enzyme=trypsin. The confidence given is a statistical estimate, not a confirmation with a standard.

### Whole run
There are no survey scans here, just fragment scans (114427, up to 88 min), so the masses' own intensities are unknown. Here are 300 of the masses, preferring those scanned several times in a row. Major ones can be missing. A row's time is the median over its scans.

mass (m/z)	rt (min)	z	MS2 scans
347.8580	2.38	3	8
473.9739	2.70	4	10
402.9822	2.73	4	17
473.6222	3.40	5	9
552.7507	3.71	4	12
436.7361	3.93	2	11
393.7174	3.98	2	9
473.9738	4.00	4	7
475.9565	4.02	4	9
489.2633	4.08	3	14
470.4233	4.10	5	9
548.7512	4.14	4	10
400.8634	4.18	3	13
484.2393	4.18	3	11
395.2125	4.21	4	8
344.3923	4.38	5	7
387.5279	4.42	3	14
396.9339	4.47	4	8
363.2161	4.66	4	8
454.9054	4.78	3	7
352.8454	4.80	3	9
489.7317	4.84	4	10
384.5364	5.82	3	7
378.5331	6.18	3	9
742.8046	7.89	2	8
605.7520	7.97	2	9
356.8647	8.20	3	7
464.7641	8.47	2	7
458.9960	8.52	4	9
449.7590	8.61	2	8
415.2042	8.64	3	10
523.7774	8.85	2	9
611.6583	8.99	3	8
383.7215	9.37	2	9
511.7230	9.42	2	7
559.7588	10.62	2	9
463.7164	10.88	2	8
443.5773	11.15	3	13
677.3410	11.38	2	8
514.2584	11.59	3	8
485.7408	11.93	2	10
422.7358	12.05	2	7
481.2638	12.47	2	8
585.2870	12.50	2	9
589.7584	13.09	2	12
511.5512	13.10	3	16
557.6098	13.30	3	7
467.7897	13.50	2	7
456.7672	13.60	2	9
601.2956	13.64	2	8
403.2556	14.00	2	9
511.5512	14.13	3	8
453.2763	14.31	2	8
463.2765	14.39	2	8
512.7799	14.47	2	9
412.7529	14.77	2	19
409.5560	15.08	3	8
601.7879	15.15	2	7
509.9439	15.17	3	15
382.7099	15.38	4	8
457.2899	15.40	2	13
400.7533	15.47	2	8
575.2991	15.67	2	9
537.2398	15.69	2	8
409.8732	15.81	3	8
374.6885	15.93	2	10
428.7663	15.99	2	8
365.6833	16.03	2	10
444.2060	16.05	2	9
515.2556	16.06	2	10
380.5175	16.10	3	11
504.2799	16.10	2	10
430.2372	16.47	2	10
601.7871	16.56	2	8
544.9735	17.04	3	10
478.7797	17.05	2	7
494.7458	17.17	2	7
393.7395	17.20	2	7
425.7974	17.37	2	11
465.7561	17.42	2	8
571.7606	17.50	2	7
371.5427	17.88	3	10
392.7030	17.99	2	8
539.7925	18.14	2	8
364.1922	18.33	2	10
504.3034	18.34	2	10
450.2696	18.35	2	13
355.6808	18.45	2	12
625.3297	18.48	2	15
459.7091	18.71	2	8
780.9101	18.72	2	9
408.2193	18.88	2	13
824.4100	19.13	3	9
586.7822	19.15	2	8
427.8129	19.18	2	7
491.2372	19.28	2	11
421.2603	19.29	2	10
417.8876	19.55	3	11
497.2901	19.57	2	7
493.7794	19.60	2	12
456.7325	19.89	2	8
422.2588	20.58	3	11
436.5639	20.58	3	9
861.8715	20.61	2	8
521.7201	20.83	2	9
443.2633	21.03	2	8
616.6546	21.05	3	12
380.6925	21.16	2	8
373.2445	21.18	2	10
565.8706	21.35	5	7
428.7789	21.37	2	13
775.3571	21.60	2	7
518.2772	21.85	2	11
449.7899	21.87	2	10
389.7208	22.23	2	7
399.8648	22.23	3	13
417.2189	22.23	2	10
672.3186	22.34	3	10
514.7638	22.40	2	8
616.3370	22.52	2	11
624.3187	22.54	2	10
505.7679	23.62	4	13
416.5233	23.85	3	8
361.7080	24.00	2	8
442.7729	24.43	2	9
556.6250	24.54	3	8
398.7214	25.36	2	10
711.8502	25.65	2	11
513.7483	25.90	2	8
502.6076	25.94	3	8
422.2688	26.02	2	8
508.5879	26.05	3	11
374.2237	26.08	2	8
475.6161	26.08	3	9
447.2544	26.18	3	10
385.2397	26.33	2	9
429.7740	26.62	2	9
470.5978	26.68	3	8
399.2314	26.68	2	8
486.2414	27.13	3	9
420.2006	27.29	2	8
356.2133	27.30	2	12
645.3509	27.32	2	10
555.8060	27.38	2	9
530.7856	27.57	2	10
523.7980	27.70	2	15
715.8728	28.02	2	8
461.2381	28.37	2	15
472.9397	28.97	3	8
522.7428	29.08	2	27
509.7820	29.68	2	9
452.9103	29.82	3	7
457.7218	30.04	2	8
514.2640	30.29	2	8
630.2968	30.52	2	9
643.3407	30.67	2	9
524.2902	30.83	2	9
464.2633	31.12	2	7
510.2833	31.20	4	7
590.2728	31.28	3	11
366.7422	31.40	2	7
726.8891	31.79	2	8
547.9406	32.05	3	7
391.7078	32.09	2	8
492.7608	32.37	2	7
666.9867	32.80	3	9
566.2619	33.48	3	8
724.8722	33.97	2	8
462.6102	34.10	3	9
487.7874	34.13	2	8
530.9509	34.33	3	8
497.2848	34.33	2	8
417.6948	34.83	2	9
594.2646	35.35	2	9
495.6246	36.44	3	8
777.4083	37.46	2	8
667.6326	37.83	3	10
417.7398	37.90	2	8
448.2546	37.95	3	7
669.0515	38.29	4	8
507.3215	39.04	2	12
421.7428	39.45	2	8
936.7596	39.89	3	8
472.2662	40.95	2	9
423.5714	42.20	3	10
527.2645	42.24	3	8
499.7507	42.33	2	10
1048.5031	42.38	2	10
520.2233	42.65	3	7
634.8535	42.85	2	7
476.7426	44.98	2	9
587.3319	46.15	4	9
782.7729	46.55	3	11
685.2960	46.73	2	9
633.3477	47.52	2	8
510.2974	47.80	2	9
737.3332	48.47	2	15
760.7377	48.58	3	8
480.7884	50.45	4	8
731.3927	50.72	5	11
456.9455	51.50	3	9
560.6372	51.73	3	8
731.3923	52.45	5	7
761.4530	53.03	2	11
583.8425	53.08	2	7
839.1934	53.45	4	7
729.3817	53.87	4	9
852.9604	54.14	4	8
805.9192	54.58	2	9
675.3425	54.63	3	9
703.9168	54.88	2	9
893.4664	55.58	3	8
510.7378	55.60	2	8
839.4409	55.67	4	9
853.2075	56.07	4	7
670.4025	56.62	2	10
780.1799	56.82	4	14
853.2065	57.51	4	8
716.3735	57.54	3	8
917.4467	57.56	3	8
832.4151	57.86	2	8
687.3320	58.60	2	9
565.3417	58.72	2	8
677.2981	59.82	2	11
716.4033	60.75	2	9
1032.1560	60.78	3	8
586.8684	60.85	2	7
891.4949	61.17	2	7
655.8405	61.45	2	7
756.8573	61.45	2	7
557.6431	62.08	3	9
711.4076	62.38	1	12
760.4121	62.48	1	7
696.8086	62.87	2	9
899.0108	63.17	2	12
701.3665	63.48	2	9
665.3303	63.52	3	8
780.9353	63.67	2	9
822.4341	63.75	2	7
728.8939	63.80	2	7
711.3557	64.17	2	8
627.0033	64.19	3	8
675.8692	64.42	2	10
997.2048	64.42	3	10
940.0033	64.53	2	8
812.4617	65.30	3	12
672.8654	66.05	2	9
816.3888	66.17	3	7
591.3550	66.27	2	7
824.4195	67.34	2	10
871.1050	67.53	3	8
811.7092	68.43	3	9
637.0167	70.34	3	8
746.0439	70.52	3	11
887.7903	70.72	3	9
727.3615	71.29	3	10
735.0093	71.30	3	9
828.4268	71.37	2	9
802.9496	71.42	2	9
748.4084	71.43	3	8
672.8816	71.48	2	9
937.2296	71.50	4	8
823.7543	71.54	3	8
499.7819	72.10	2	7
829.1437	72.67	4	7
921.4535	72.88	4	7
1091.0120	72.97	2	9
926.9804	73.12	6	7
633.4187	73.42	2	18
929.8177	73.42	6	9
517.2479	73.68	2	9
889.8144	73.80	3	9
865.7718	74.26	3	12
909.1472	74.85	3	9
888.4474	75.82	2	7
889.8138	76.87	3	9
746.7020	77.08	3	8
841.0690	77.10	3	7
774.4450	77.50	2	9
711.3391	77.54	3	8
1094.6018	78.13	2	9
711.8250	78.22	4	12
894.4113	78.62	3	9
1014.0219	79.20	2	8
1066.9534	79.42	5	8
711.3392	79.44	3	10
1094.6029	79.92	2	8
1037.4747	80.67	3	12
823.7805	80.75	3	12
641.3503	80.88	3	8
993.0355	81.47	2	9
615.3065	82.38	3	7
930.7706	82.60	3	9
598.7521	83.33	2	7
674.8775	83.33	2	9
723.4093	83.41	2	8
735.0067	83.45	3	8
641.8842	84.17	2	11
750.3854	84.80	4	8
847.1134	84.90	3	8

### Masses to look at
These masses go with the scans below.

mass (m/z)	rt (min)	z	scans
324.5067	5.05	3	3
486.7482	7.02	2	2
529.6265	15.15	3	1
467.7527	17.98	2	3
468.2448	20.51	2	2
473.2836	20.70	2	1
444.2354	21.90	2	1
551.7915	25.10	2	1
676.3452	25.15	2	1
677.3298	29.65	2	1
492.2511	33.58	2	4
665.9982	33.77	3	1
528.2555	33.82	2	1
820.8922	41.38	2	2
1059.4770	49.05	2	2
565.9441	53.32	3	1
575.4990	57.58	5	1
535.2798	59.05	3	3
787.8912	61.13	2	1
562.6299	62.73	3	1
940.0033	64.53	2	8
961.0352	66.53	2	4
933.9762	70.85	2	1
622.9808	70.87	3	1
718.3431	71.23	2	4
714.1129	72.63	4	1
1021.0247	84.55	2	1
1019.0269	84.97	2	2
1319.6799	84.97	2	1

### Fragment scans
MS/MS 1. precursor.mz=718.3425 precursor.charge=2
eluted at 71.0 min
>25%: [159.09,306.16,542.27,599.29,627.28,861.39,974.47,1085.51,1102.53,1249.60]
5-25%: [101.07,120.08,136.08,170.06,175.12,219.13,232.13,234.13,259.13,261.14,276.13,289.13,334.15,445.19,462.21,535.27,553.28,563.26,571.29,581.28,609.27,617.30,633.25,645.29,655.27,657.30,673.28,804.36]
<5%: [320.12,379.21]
Peptide call: WFQIGFDYFGR (high)
Ion assignments: Q immonium = 101.07, F immonium = 120.08, Y immonium = 136.08, W immonium = 159.09, y1 = 175.12, int FQ = 276.13, a2 = 306.16, int GFD = 320.12, b2 = 334.15, y3 = 379.21, b3-NH3 = 445.19, b3 = 462.21, y4 = 542.27, y5 = 657.30, y6 = 804.36, y7 = 861.39, y8 = 974.47, y9-NH3 = 1085.51, y9 = 1102.53, y10 = 1249.60

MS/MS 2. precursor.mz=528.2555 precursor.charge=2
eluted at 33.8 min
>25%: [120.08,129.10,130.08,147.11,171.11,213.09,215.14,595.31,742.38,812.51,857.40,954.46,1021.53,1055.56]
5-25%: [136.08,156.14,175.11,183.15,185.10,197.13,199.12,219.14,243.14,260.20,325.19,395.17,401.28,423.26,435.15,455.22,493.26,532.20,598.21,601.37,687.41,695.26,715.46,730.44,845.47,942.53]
Peptide call: TPDFGDYIK (high)
Ion assignments: F immonium = 120.08, y1-H2O = 129.10, Y immonium = 136.08, y1 = 147.11, a2 = 171.11, y2 = 260.20, y3 = 423.26, int DFGD = 435.15, int PDFGD = 532.20, y5 = 595.31, y6 = 742.38, y7 = 857.40, y8 = 954.46

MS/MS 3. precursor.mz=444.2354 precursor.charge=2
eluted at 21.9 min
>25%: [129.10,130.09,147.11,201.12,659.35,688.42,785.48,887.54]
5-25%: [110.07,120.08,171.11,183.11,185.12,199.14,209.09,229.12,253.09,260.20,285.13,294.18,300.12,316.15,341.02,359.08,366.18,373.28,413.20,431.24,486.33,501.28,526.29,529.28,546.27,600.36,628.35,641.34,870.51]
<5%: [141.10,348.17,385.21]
Peptide call: DLIDHFK (fairly high)
Ion assignments: H immonium = 110.07, F immonium = 120.08, y1-H2O = 129.10, y1-NH3 = 130.09, y1 = 147.11, a2 = 201.12, b2 = 229.12, y2 = 294.18, int IDH = 366.18, y3 = 431.24, y4 = 546.27, y5-H2O = 641.34, y5 = 659.35

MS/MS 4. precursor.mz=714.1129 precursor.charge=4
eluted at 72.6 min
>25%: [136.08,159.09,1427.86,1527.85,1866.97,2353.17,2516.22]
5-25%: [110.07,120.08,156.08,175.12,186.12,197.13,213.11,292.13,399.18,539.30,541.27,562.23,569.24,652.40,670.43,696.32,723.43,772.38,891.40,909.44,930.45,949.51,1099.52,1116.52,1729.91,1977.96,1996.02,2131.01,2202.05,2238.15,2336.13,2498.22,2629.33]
Peptide call: [-17.0265]-QILYDELEHSDFRPYLQALNIHR (high)
Ion assignments: H immonium = 110.07, F immonium = 120.08, Y immonium = 136.08, y1 = 175.12, a2 = 197.13, y4 = 539.30, y5 = 652.40, y6 = 723.43, b19 3+ = 772.38, y12 = 1527.85, y14 = 1729.91, y15 = 1866.97, y16 = 1996.02, b17 = 2131.01, b18 = 2202.05, y18 = 2238.15, y19-NH3 = 2336.13, y19 = 2353.17, y20-H2O = 2498.22, y20 = 2516.22, y21 = 2629.33

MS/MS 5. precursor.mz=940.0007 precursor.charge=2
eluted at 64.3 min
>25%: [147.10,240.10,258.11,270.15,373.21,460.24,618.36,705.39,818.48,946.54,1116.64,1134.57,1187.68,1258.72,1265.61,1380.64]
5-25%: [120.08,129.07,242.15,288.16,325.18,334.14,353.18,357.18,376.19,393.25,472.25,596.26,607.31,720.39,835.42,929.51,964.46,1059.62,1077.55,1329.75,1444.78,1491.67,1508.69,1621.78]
Peptide call: SSIFDAAAGIQLSPQFVK (high)
Ion assignments: F immonium = 120.08, int IQ = 242.15, int DAA = 258.11, b3-H2O = 270.15, b3 = 288.16, int FDA = 334.14, int IFD = 376.19, y3 = 393.25, y5 = 618.36, y6 = 705.39, y7 = 818.48, y8-NH3 = 929.51, y8 = 946.54, y9 = 1059.62, y10 = 1116.64, y11 = 1187.68, y12 = 1258.72, y13 = 1329.75, y14 = 1444.78

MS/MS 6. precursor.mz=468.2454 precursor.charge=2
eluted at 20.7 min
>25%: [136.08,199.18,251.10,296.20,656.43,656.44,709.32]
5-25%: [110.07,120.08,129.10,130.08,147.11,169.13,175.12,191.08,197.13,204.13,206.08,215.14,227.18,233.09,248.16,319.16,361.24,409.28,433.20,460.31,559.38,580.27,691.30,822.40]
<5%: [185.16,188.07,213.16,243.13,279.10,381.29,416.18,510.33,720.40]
Peptide call: LLEFNN[+0.9840]GK (high)
Ion assignments: F immonium = 120.08, y1-H2O = 129.10, y1 = 147.11, y2 = 204.13, b2 = 227.18, y3 = 319.16, y4-NH3 = 416.18, y4 = 433.20, y5 = 580.27, y6-H2O = 691.30, y6 = 709.32, y7 = 822.40

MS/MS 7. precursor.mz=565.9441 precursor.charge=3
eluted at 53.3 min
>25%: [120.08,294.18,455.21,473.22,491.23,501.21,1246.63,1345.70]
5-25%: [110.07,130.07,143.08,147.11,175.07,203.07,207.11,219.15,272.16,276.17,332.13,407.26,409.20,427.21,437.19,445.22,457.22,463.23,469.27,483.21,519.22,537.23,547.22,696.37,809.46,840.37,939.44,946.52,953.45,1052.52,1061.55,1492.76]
Peptide call: DSFVGQDHIMSALFK as its M+1 isotope (high)
Ion assignments: H immonium = 110.07, F immonium = 120.08, y1 = 147.11, a2 = 175.07, b2 = 203.07, int SAL = 272.16, y2-H2O = 276.17, y2 = 294.18, b3-H2O = 332.13, b9-H2O 2+ = 491.23, y6 = 696.37, y7 = 809.46, y8 = 946.52, y9 = 1061.55, y11 = 1246.63, y12 = 1345.70, y13 = 1492.76

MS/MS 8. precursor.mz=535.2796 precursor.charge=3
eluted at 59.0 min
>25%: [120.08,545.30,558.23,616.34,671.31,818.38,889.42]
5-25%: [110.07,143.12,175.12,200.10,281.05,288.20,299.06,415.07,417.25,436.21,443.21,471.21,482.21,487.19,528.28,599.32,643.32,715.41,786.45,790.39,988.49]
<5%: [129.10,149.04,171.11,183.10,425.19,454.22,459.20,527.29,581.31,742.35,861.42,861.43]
Peptide call: SDFHALFAVAQELR (high)
Ion assignments: H immonium = 110.07, F immonium = 120.08, int AV-CO = 143.12, int AV = 171.11, y1 = 175.12, int AQ = 200.10, y2 = 288.20, y3 = 417.25, b8-H2O 2+ = 436.21, a4 = 459.20, b4 = 487.19, y4-H2O = 527.29, y4-NH3 = 528.28, y4 = 545.30, b5 = 558.23, y5-NH3 = 599.32, y5 = 616.34, a6 = 643.32, b6 = 671.31, y6 = 715.41, y7 = 786.45, a7 = 790.39, b7 = 818.38, a8 = 861.42, b8 = 889.42, b9 = 988.49

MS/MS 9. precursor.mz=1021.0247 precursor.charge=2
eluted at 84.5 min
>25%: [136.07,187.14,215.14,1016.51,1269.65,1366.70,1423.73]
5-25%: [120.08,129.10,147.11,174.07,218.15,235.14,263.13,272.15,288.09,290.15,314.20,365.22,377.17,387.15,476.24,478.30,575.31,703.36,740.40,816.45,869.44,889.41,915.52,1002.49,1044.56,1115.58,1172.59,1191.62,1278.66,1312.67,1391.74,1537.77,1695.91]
Peptide call: TIVW[+3.9949]NGPPGVFEFDIFAK (fairly high)
Ion assignments: y1 = 147.11, a2 = 187.14, b2 = 215.14, y2 = 218.15, int VW[+3.9949] = 290.15, b3 = 314.20, y3 = 365.22, y4 = 478.30, y13-H2O 2+ = 703.36, y6 = 740.40, y8 = 1016.51, y9 = 1115.58, b11 = 1172.59, y11 = 1269.65, y12 = 1366.70, y13 = 1423.73, y14 = 1537.77

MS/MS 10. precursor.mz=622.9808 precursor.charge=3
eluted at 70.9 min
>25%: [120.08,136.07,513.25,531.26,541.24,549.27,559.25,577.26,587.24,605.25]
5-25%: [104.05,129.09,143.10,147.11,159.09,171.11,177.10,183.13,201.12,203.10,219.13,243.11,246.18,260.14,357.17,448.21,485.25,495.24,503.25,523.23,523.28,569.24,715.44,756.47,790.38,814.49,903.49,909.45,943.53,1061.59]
Peptide call: YGLNQMSEEVENLLVK as its M+1 isotope (medium)
Ion assignments: M immonium = 104.05, Y immonium = 136.07, y2 = 246.18, int ENL = 357.17, b4 = 448.21, b5-NH3 = 559.25, y6 = 715.44, y7 = 814.49, y8 = 943.53

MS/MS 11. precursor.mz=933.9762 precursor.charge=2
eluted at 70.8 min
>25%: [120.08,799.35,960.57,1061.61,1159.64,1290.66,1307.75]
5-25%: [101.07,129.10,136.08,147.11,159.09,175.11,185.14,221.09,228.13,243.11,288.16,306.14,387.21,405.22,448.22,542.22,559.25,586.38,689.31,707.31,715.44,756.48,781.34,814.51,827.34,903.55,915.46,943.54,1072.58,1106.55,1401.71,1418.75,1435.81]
Peptide call: YGLNQMSEEVENLLVK as its M+1 isotope (high)
Ion assignments: Q immonium = 101.07, Y immonium = 136.08, b2 = 221.09, b4 = 448.22, b5-NH3 = 559.25, y5 = 586.38, b6-H2O = 689.31, b6 = 707.31, y6 = 715.44, y7 = 814.51, y8 = 943.54, y9 = 1072.58, y10 = 1159.64, y11 = 1290.66, y12-NH3 = 1401.71

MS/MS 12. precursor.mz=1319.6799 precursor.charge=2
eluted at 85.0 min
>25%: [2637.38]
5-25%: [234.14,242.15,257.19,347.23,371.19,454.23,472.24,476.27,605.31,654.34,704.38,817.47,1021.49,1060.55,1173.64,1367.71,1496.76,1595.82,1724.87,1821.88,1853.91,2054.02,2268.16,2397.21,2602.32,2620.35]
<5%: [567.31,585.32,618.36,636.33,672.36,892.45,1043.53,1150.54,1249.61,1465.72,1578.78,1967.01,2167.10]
Peptide call: LQETLSLEEVEGHLNEIVEEISK (high)
Ion assignments: y2 = 234.14, b2 = 242.15, y3 = 347.23, b3 = 371.19, b4-H2O = 454.23, b4 = 472.24, y4 = 476.27, b5-H2O = 567.31, b5 = 585.32, y5 = 605.31, b6-H2O = 654.34, b6 = 672.36, y6 = 704.38, y7 = 817.47, b9 = 1043.53, y9 = 1060.55, y10 = 1173.64, y12 = 1367.71, b13 = 1465.72, y13 = 1496.76, y14 = 1595.82, y15 = 1724.87, b16 = 1821.88, y16 = 1853.91, y17 = 1967.01, y18 = 2054.02, y19 = 2167.10, y20 = 2268.16, y21 = 2397.21

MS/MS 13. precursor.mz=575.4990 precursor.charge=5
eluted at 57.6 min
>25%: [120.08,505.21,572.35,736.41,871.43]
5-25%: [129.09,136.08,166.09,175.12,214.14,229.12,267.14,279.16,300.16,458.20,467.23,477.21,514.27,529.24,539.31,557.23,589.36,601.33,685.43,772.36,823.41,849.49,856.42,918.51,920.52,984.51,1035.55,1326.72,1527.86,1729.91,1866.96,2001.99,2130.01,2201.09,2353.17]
Peptide call: QILYDELEHSDFRPYLQALNIHR as its M+3 isotope (fairly high)
Ion assignments: F immonium = 120.08, Y immonium = 136.08, y1 = 175.12, int LEHS = 467.23, y4 = 539.31, y12 = 1527.86, y14 = 1729.91, y15 = 1866.96, b16-H2O = 2001.99, b17-H2O = 2130.01, y19 = 2353.17

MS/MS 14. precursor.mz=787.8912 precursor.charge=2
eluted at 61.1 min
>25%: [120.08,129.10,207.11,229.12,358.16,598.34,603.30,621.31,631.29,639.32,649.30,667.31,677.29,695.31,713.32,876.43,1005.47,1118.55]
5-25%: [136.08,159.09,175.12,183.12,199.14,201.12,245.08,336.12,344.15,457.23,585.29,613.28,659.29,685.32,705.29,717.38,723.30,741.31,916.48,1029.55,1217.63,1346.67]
Peptide call: LDEVLEYDYFLR (high)
Ion assignments: F immonium = 120.08, Y immonium = 136.08, y1 = 175.12, a2 = 201.12, b2 = 229.12, int DEV = 344.15, b3 = 358.16, b4 = 457.23, y4 = 598.34, y6 = 876.43, y7 = 1005.47, y8 = 1118.55, y9 = 1217.63, y10 = 1346.67

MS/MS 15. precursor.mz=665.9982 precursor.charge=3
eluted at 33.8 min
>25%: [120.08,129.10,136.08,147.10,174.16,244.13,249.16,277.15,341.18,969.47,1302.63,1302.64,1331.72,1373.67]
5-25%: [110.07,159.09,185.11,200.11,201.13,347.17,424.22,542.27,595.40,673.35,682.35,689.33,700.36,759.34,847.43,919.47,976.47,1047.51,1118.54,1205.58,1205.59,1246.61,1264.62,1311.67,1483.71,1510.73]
Peptide call: LYFAQAPSAAEFHTESVK (high)
Ion assignments: H immonium = 110.07, F immonium = 120.08, y1-H2O = 129.10, Y immonium = 136.08, a2 = 249.16, b2 = 277.15, int FAQ = 347.17, b3 = 424.22, y6-H2O = 682.35, y6 = 700.36, y7 = 847.43, y8 = 976.47, y9 = 1047.51, y10 = 1118.54, y11 = 1205.58, y12 = 1302.63, y13 = 1373.67, y14-H2O = 1483.71

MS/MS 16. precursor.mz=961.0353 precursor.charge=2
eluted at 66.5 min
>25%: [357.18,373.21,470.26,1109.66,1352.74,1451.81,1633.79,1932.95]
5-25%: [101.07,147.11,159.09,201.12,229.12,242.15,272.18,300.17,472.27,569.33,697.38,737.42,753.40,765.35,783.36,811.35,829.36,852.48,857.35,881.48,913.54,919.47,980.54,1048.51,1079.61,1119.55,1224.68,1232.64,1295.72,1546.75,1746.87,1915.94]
Peptide call: DIQIVGADPVGSILAVPEK (high)
Ion assignments: Q immonium = 101.07, y1 = 147.11, a2 = 201.12, b2 = 229.12, int IQ = 242.15, b3 = 357.18, y3 = 373.21, b4 = 470.26, b5 = 569.33, b7 = 697.38, y9 = 913.54, y11 = 1109.66, y12 = 1224.68, y13 = 1295.72, y14 = 1352.74, y15 = 1451.81

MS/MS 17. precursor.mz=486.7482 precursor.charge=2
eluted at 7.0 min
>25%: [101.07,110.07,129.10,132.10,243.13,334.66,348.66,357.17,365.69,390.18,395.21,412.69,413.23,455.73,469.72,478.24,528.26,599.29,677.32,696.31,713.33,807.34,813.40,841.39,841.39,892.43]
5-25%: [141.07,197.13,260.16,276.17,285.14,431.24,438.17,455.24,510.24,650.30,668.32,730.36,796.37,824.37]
Peptide call: KFHN[+0.9840]ANQL (high)
Ion assignments: H immonium = 110.07, y2 = 260.16, b2 = 276.17, int FH = 285.14, b6-NH3 2+ = 348.66, b6 2+ = 357.17, b3-H2O = 395.21, b7-NH3 2+ = 412.69, b3 = 413.23, parent-NH3 2+ = 478.24, b4-H2O = 510.24, b4 = 528.26, b5 = 599.29, b6-NH3 = 696.31, b6 = 713.33, a7 = 813.40, b7-NH3 = 824.37, b7 = 841.39

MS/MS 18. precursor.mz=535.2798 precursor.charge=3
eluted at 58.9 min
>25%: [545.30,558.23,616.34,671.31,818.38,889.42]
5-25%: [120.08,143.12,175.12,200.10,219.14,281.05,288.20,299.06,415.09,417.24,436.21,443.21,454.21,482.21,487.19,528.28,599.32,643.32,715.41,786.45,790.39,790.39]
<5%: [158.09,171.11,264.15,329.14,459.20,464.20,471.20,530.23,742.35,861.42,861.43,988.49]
Same precursor as scan 8 and at about the same time. Shared peaks include scan 8's b9, y1, y2, y3, y4, y5, y6 and y7.
Peptide call: SDFHALFAVAQELR (high)
Ion assignments: F immonium = 120.08, int AV-CO = 143.12, y1-NH3 = 158.09, int AV = 171.11, y1 = 175.12, int AQ = 200.10, y4-H2O 2+ = 264.15, y2 = 288.20, int AQE = 329.14, y3 = 417.24, b8-H2O 2+ = 436.21, a4 = 459.20, b4 = 487.19, y4-NH3 = 528.28, y4 = 545.30, b5 = 558.23, y5-NH3 = 599.32, y5 = 616.34, a6 = 643.32, b6 = 671.31, y6 = 715.41, y7 = 786.45, a7 = 790.39, b7 = 818.38, a8 = 861.42, b8 = 889.42, b9 = 988.49

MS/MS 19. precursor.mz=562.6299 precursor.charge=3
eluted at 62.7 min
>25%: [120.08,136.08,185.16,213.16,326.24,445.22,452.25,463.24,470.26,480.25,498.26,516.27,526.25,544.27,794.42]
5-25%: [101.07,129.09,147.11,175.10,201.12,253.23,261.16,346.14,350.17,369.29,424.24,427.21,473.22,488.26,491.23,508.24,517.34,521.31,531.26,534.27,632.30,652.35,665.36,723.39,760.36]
Peptide call: QVYSATQLAAMFINK as its M+1 isotope (fairly high)
Ion assignments: a1 = 101.07, F immonium = 120.08, Y immonium = 136.08, y1 = 147.11, y2 = 261.16, int VYS = 350.17, int AMFI = 463.24, y4 = 521.31, b5-H2O = 531.26, b6-H2O = 632.30, y5 = 652.35, y6 = 723.39, b7-H2O = 760.36, y7 = 794.42

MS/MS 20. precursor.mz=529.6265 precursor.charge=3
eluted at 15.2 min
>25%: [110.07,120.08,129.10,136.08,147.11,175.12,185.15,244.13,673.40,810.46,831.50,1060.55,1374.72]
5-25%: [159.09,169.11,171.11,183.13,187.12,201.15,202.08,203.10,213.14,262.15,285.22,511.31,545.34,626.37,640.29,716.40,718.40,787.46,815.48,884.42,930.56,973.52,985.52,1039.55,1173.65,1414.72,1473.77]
Peptide call: IVSNLSYHQAIVSR (high)
Ion assignments: H immonium = 110.07, Y immonium = 136.08, y1 = 175.12, y2 = 262.15, y5 = 545.34, y6 = 673.40, y7 = 810.46, y8 = 973.52, y9 = 1060.55, y12 = 1374.72, y13 = 1473.77

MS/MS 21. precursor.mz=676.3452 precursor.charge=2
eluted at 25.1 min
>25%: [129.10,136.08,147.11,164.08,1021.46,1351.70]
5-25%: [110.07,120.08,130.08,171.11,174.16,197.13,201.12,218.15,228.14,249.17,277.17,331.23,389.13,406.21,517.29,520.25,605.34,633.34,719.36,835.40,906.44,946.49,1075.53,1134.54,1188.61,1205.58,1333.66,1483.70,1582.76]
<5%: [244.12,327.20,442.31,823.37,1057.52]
Peptide call: [+26.0157]-HLENISDADIAK (medium)
Ion assignments: H immonium = 110.07, y1-H2O = 129.10, y1 = 147.11, b1 = 164.08, y2-NH3 = 201.12, y2 = 218.15, int NI = 228.14, a2 = 249.17, b2 = 277.17, y3 = 331.23, int SDAD = 389.13, b3 = 406.21, y5 = 517.29, b4 = 520.25, a5 = 605.34, b5 = 633.34, y7 = 719.36, b7 = 835.40, b8 = 906.44, y9 = 946.49, b9 = 1021.46, y10-H2O = 1057.52, y10 = 1075.53, b10 = 1134.54, y11 = 1188.61, b11 = 1205.58

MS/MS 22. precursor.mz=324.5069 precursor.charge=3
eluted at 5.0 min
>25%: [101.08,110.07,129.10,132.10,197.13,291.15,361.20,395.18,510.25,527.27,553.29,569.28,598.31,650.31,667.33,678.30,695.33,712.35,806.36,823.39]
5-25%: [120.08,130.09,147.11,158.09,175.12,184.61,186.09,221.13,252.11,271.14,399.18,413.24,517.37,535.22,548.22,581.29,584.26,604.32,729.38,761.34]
Against scan 17, the neutral mass is about 0.98 Da lighter. Moved by the same mass: that scan's b4 to 527.27, b5 to 598.31, b6 to 712.35.
Peptide call: KFHNANQL (high)
Ion assignments: H immonium = 110.07, F immonium = 120.08, y1 = 132.10, int NA-CO = 158.09, int NA = 186.09, int HN = 252.11, b5-NH3 2+ = 291.15, int FHN = 399.18, b4-NH3 = 510.25, b4 = 527.27, b5-NH3 = 581.29, b5 = 598.31, b6-NH3 = 695.33, b6 = 712.35, b7-NH3 = 823.39

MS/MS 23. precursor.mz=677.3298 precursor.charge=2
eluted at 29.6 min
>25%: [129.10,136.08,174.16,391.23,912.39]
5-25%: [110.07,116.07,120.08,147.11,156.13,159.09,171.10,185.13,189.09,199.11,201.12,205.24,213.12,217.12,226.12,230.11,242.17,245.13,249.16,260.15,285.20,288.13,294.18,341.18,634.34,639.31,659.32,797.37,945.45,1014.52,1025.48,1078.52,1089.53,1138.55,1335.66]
Peptide call: QSLLN[+0.9840]SAFSEEK (fairly high)
Ion assignments: F immonium = 120.08, y1-H2O = 129.10, y5 = 639.31, y7 = 797.37, y8 = 912.39, y9 = 1025.48, b10 = 1078.52, y10 = 1138.55

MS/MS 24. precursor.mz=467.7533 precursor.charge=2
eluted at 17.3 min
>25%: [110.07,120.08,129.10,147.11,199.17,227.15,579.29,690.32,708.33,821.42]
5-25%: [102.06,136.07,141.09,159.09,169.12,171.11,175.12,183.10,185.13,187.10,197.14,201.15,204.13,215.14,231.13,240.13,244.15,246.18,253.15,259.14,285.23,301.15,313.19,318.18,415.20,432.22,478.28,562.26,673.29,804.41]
Relative to scan 6, the neutral mass is about 0.98 Da lighter. Recurring here: scan 6's y2. Moved by the same mass: that scan's y3 to 318.18, y4 to 432.22, y5 to 579.29, y6 to 708.33, y7 to 821.42.
Peptide call: LLEFNNGK (high)
Ion assignments: F immonium = 120.08, y1-H2O = 129.10, y2 = 204.13, y3-NH3 = 301.15, y3 = 318.18, y4-NH3 = 415.20, y4 = 432.22, y5-NH3 = 562.26, y5 = 579.29, y6-H2O = 690.32, y6 = 708.33, y7 = 821.42

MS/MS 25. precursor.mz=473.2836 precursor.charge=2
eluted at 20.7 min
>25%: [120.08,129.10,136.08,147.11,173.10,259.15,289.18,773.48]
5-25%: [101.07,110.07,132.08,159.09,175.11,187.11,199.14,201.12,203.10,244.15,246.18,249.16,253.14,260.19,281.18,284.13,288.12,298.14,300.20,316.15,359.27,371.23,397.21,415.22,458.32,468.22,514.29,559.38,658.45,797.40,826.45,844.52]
Peptide call: TADVTVVLK (high)
Ion assignments: y1 = 147.11, b3 = 288.12, y3 = 359.27, y5 = 559.38, y6 = 658.45, y7 = 773.48, y8 = 844.52

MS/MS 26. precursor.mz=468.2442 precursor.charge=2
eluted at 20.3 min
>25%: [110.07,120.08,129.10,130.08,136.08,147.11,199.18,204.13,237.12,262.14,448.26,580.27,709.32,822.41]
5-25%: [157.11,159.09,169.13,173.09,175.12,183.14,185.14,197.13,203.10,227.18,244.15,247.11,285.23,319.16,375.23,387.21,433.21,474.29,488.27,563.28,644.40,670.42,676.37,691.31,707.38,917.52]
The same precursor as scan 6 and at about the same time. Recurring here: scan 6's b2, y1, y2, y3, y4, y5, y6 and y7.
Peptide call: LLEFNN[+0.9840]GK (high)
Ion assignments: F immonium = 120.08, y1 = 147.11, y2 = 204.13, b2 = 227.18, y3 = 319.16, y4 = 433.21, y5 = 580.27, y6-H2O = 691.31, y6 = 709.32, y7 = 822.41

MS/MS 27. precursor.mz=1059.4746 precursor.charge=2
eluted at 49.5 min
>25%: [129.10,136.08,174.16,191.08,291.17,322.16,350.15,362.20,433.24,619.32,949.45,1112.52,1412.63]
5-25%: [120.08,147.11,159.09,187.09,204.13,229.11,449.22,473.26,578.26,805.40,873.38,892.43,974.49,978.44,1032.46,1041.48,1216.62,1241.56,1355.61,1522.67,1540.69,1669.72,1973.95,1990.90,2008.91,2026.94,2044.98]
Peptide call: YWVEQGNEYGSWWAASGK (high)
Ion assignments: Y immonium = 136.08, W immonium = 159.09, y3 = 291.17, a2 = 322.16, b2 = 350.15, y4 = 362.20, y5 = 433.24, b3 = 449.22, b4 = 578.26, y6 = 619.32, y7 = 805.40, y8 = 892.43, y9 = 949.45, y10 = 1112.52, y11 = 1241.56, y12 = 1355.61, y13 = 1412.63, y14-H2O = 1522.67, y14 = 1540.69, y15 = 1669.72

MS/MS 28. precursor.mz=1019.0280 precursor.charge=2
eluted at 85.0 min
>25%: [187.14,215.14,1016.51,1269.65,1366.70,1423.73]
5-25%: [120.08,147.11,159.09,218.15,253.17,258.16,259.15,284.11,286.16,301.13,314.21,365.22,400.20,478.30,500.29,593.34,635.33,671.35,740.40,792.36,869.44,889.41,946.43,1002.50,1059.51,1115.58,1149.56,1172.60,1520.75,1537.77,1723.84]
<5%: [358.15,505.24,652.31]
Compared with scan 9, this peptide measures about 3.99 Da lighter. Recurring here: scan 9's y4, y6, y8, y9, y11, y12, y13 and y14.
Peptide call: TIVWNGPPGVFEFDIFAK (high)
Ion assignments: F immonium = 120.08, y1 = 147.11, W immonium = 159.09, b2 = 215.14, y2 = 218.15, int VW-CO = 258.16, int VW = 286.16, int WN = 301.13, b3 = 314.21, int WNG = 358.15, y3 = 365.22, int VWN = 400.20, y4 = 478.30, b4 = 500.29, y5 = 593.34, y11 2+ = 635.33, b6 = 671.35, y6 = 740.40, y7 = 869.44, y8 = 1016.51, y9 = 1115.58, y10 = 1172.60, y11 = 1269.65, y12 = 1366.70, y13 = 1423.73, y14-NH3 = 1520.75, y14 = 1537.77, y15 = 1723.84

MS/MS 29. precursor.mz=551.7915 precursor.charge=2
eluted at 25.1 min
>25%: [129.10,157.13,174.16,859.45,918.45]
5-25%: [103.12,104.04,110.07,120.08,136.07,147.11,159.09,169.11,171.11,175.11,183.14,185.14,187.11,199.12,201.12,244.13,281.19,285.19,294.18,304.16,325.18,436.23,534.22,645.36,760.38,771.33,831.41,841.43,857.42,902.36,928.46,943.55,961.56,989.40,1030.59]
Peptide call: AISADLIDER (high)
Ion assignments: a2 = 157.13, y2 = 304.16, b4-H2O = 325.18, y5 = 645.36, y6 = 760.38, y7 = 831.41, y8 = 918.45, b9 = 928.46

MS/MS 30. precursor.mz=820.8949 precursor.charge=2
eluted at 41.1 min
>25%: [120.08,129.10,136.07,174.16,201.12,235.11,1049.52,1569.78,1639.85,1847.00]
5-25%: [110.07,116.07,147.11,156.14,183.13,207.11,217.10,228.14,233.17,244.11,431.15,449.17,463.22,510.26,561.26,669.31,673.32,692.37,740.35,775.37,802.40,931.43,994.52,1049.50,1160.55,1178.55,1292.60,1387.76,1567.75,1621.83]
Peptide call: YALNEPEEALEAYK as its M+1 isotope (fairly high)
Ion assignments: y1-H2O = 129.10, Y immonium = 136.07, y1 = 147.11, a2 = 207.11, b2-H2O = 217.10, b2 = 235.11, y4 = 510.26, int PEEALE = 669.31, y9 = 1049.52, y10-H2O = 1160.55, y10 = 1178.55, y11 = 1292.60

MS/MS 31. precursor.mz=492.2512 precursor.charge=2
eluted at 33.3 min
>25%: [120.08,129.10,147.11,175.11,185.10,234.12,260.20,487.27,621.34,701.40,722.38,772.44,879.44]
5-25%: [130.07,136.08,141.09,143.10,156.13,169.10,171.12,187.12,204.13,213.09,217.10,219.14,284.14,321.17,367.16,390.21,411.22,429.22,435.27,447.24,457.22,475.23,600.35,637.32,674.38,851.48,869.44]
Peptide call: NFTGEFLR (fairly high)
Ion assignments: F immonium = 120.08, a2 = 234.12, y3 = 435.27, y5 = 621.34, y6 = 722.38, y7 = 869.44

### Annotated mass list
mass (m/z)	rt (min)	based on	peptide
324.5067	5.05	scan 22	KFHNANQL
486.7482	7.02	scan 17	KFHN[+0.9840]ANQL
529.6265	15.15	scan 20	IVSNLSYHQAIVSR
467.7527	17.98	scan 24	LLEFNNGK
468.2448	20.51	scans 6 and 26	LLEFNN[+0.9840]GK
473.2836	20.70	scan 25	TADVTVVLK
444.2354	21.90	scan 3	DLIDHFK
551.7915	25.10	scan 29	AISADLIDER
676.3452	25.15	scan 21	[+26.0157]-HLENISDADIAK (uncertain)
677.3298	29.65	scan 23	QSLLN[+0.9840]SAFSEEK
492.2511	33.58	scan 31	NFTGEFLR
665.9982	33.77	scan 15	LYFAQAPSAAEFHTESVK
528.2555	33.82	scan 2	TPDFGDYIK
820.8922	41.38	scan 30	YALNEPEEALEAYK as its M+1 isotope
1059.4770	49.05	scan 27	YWVEQGNEYGSWWAASGK
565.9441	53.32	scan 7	DSFVGQDHIMSALFK as its M+1 isotope
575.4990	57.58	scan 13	QILYDELEHSDFRPYLQALNIHR as its M+3 isotope
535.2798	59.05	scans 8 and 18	SDFHALFAVAQELR
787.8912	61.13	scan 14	LDEVLEYDYFLR
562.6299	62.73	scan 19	QVYSATQLAAMFINK as its M+1 isotope
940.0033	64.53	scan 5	SSIFDAAAGIQLSPQFVK
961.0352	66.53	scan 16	DIQIVGADPVGSILAVPEK
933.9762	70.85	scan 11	YGLNQMSEEVENLLVK as its M+1 isotope
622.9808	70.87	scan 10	YGLNQMSEEVENLLVK as its M+1 isotope (uncertain)
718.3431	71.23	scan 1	WFQIGFDYFGR
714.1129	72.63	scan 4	[-17.0265]-QILYDELEHSDFRPYLQALNIHR
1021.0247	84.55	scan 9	TIVW[+3.9949]NGPPGVFEFDIFAK
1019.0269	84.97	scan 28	TIVWNGPPGVFEFDIFAK
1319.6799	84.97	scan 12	LQETLSLEEVEGHLNEIVEEISK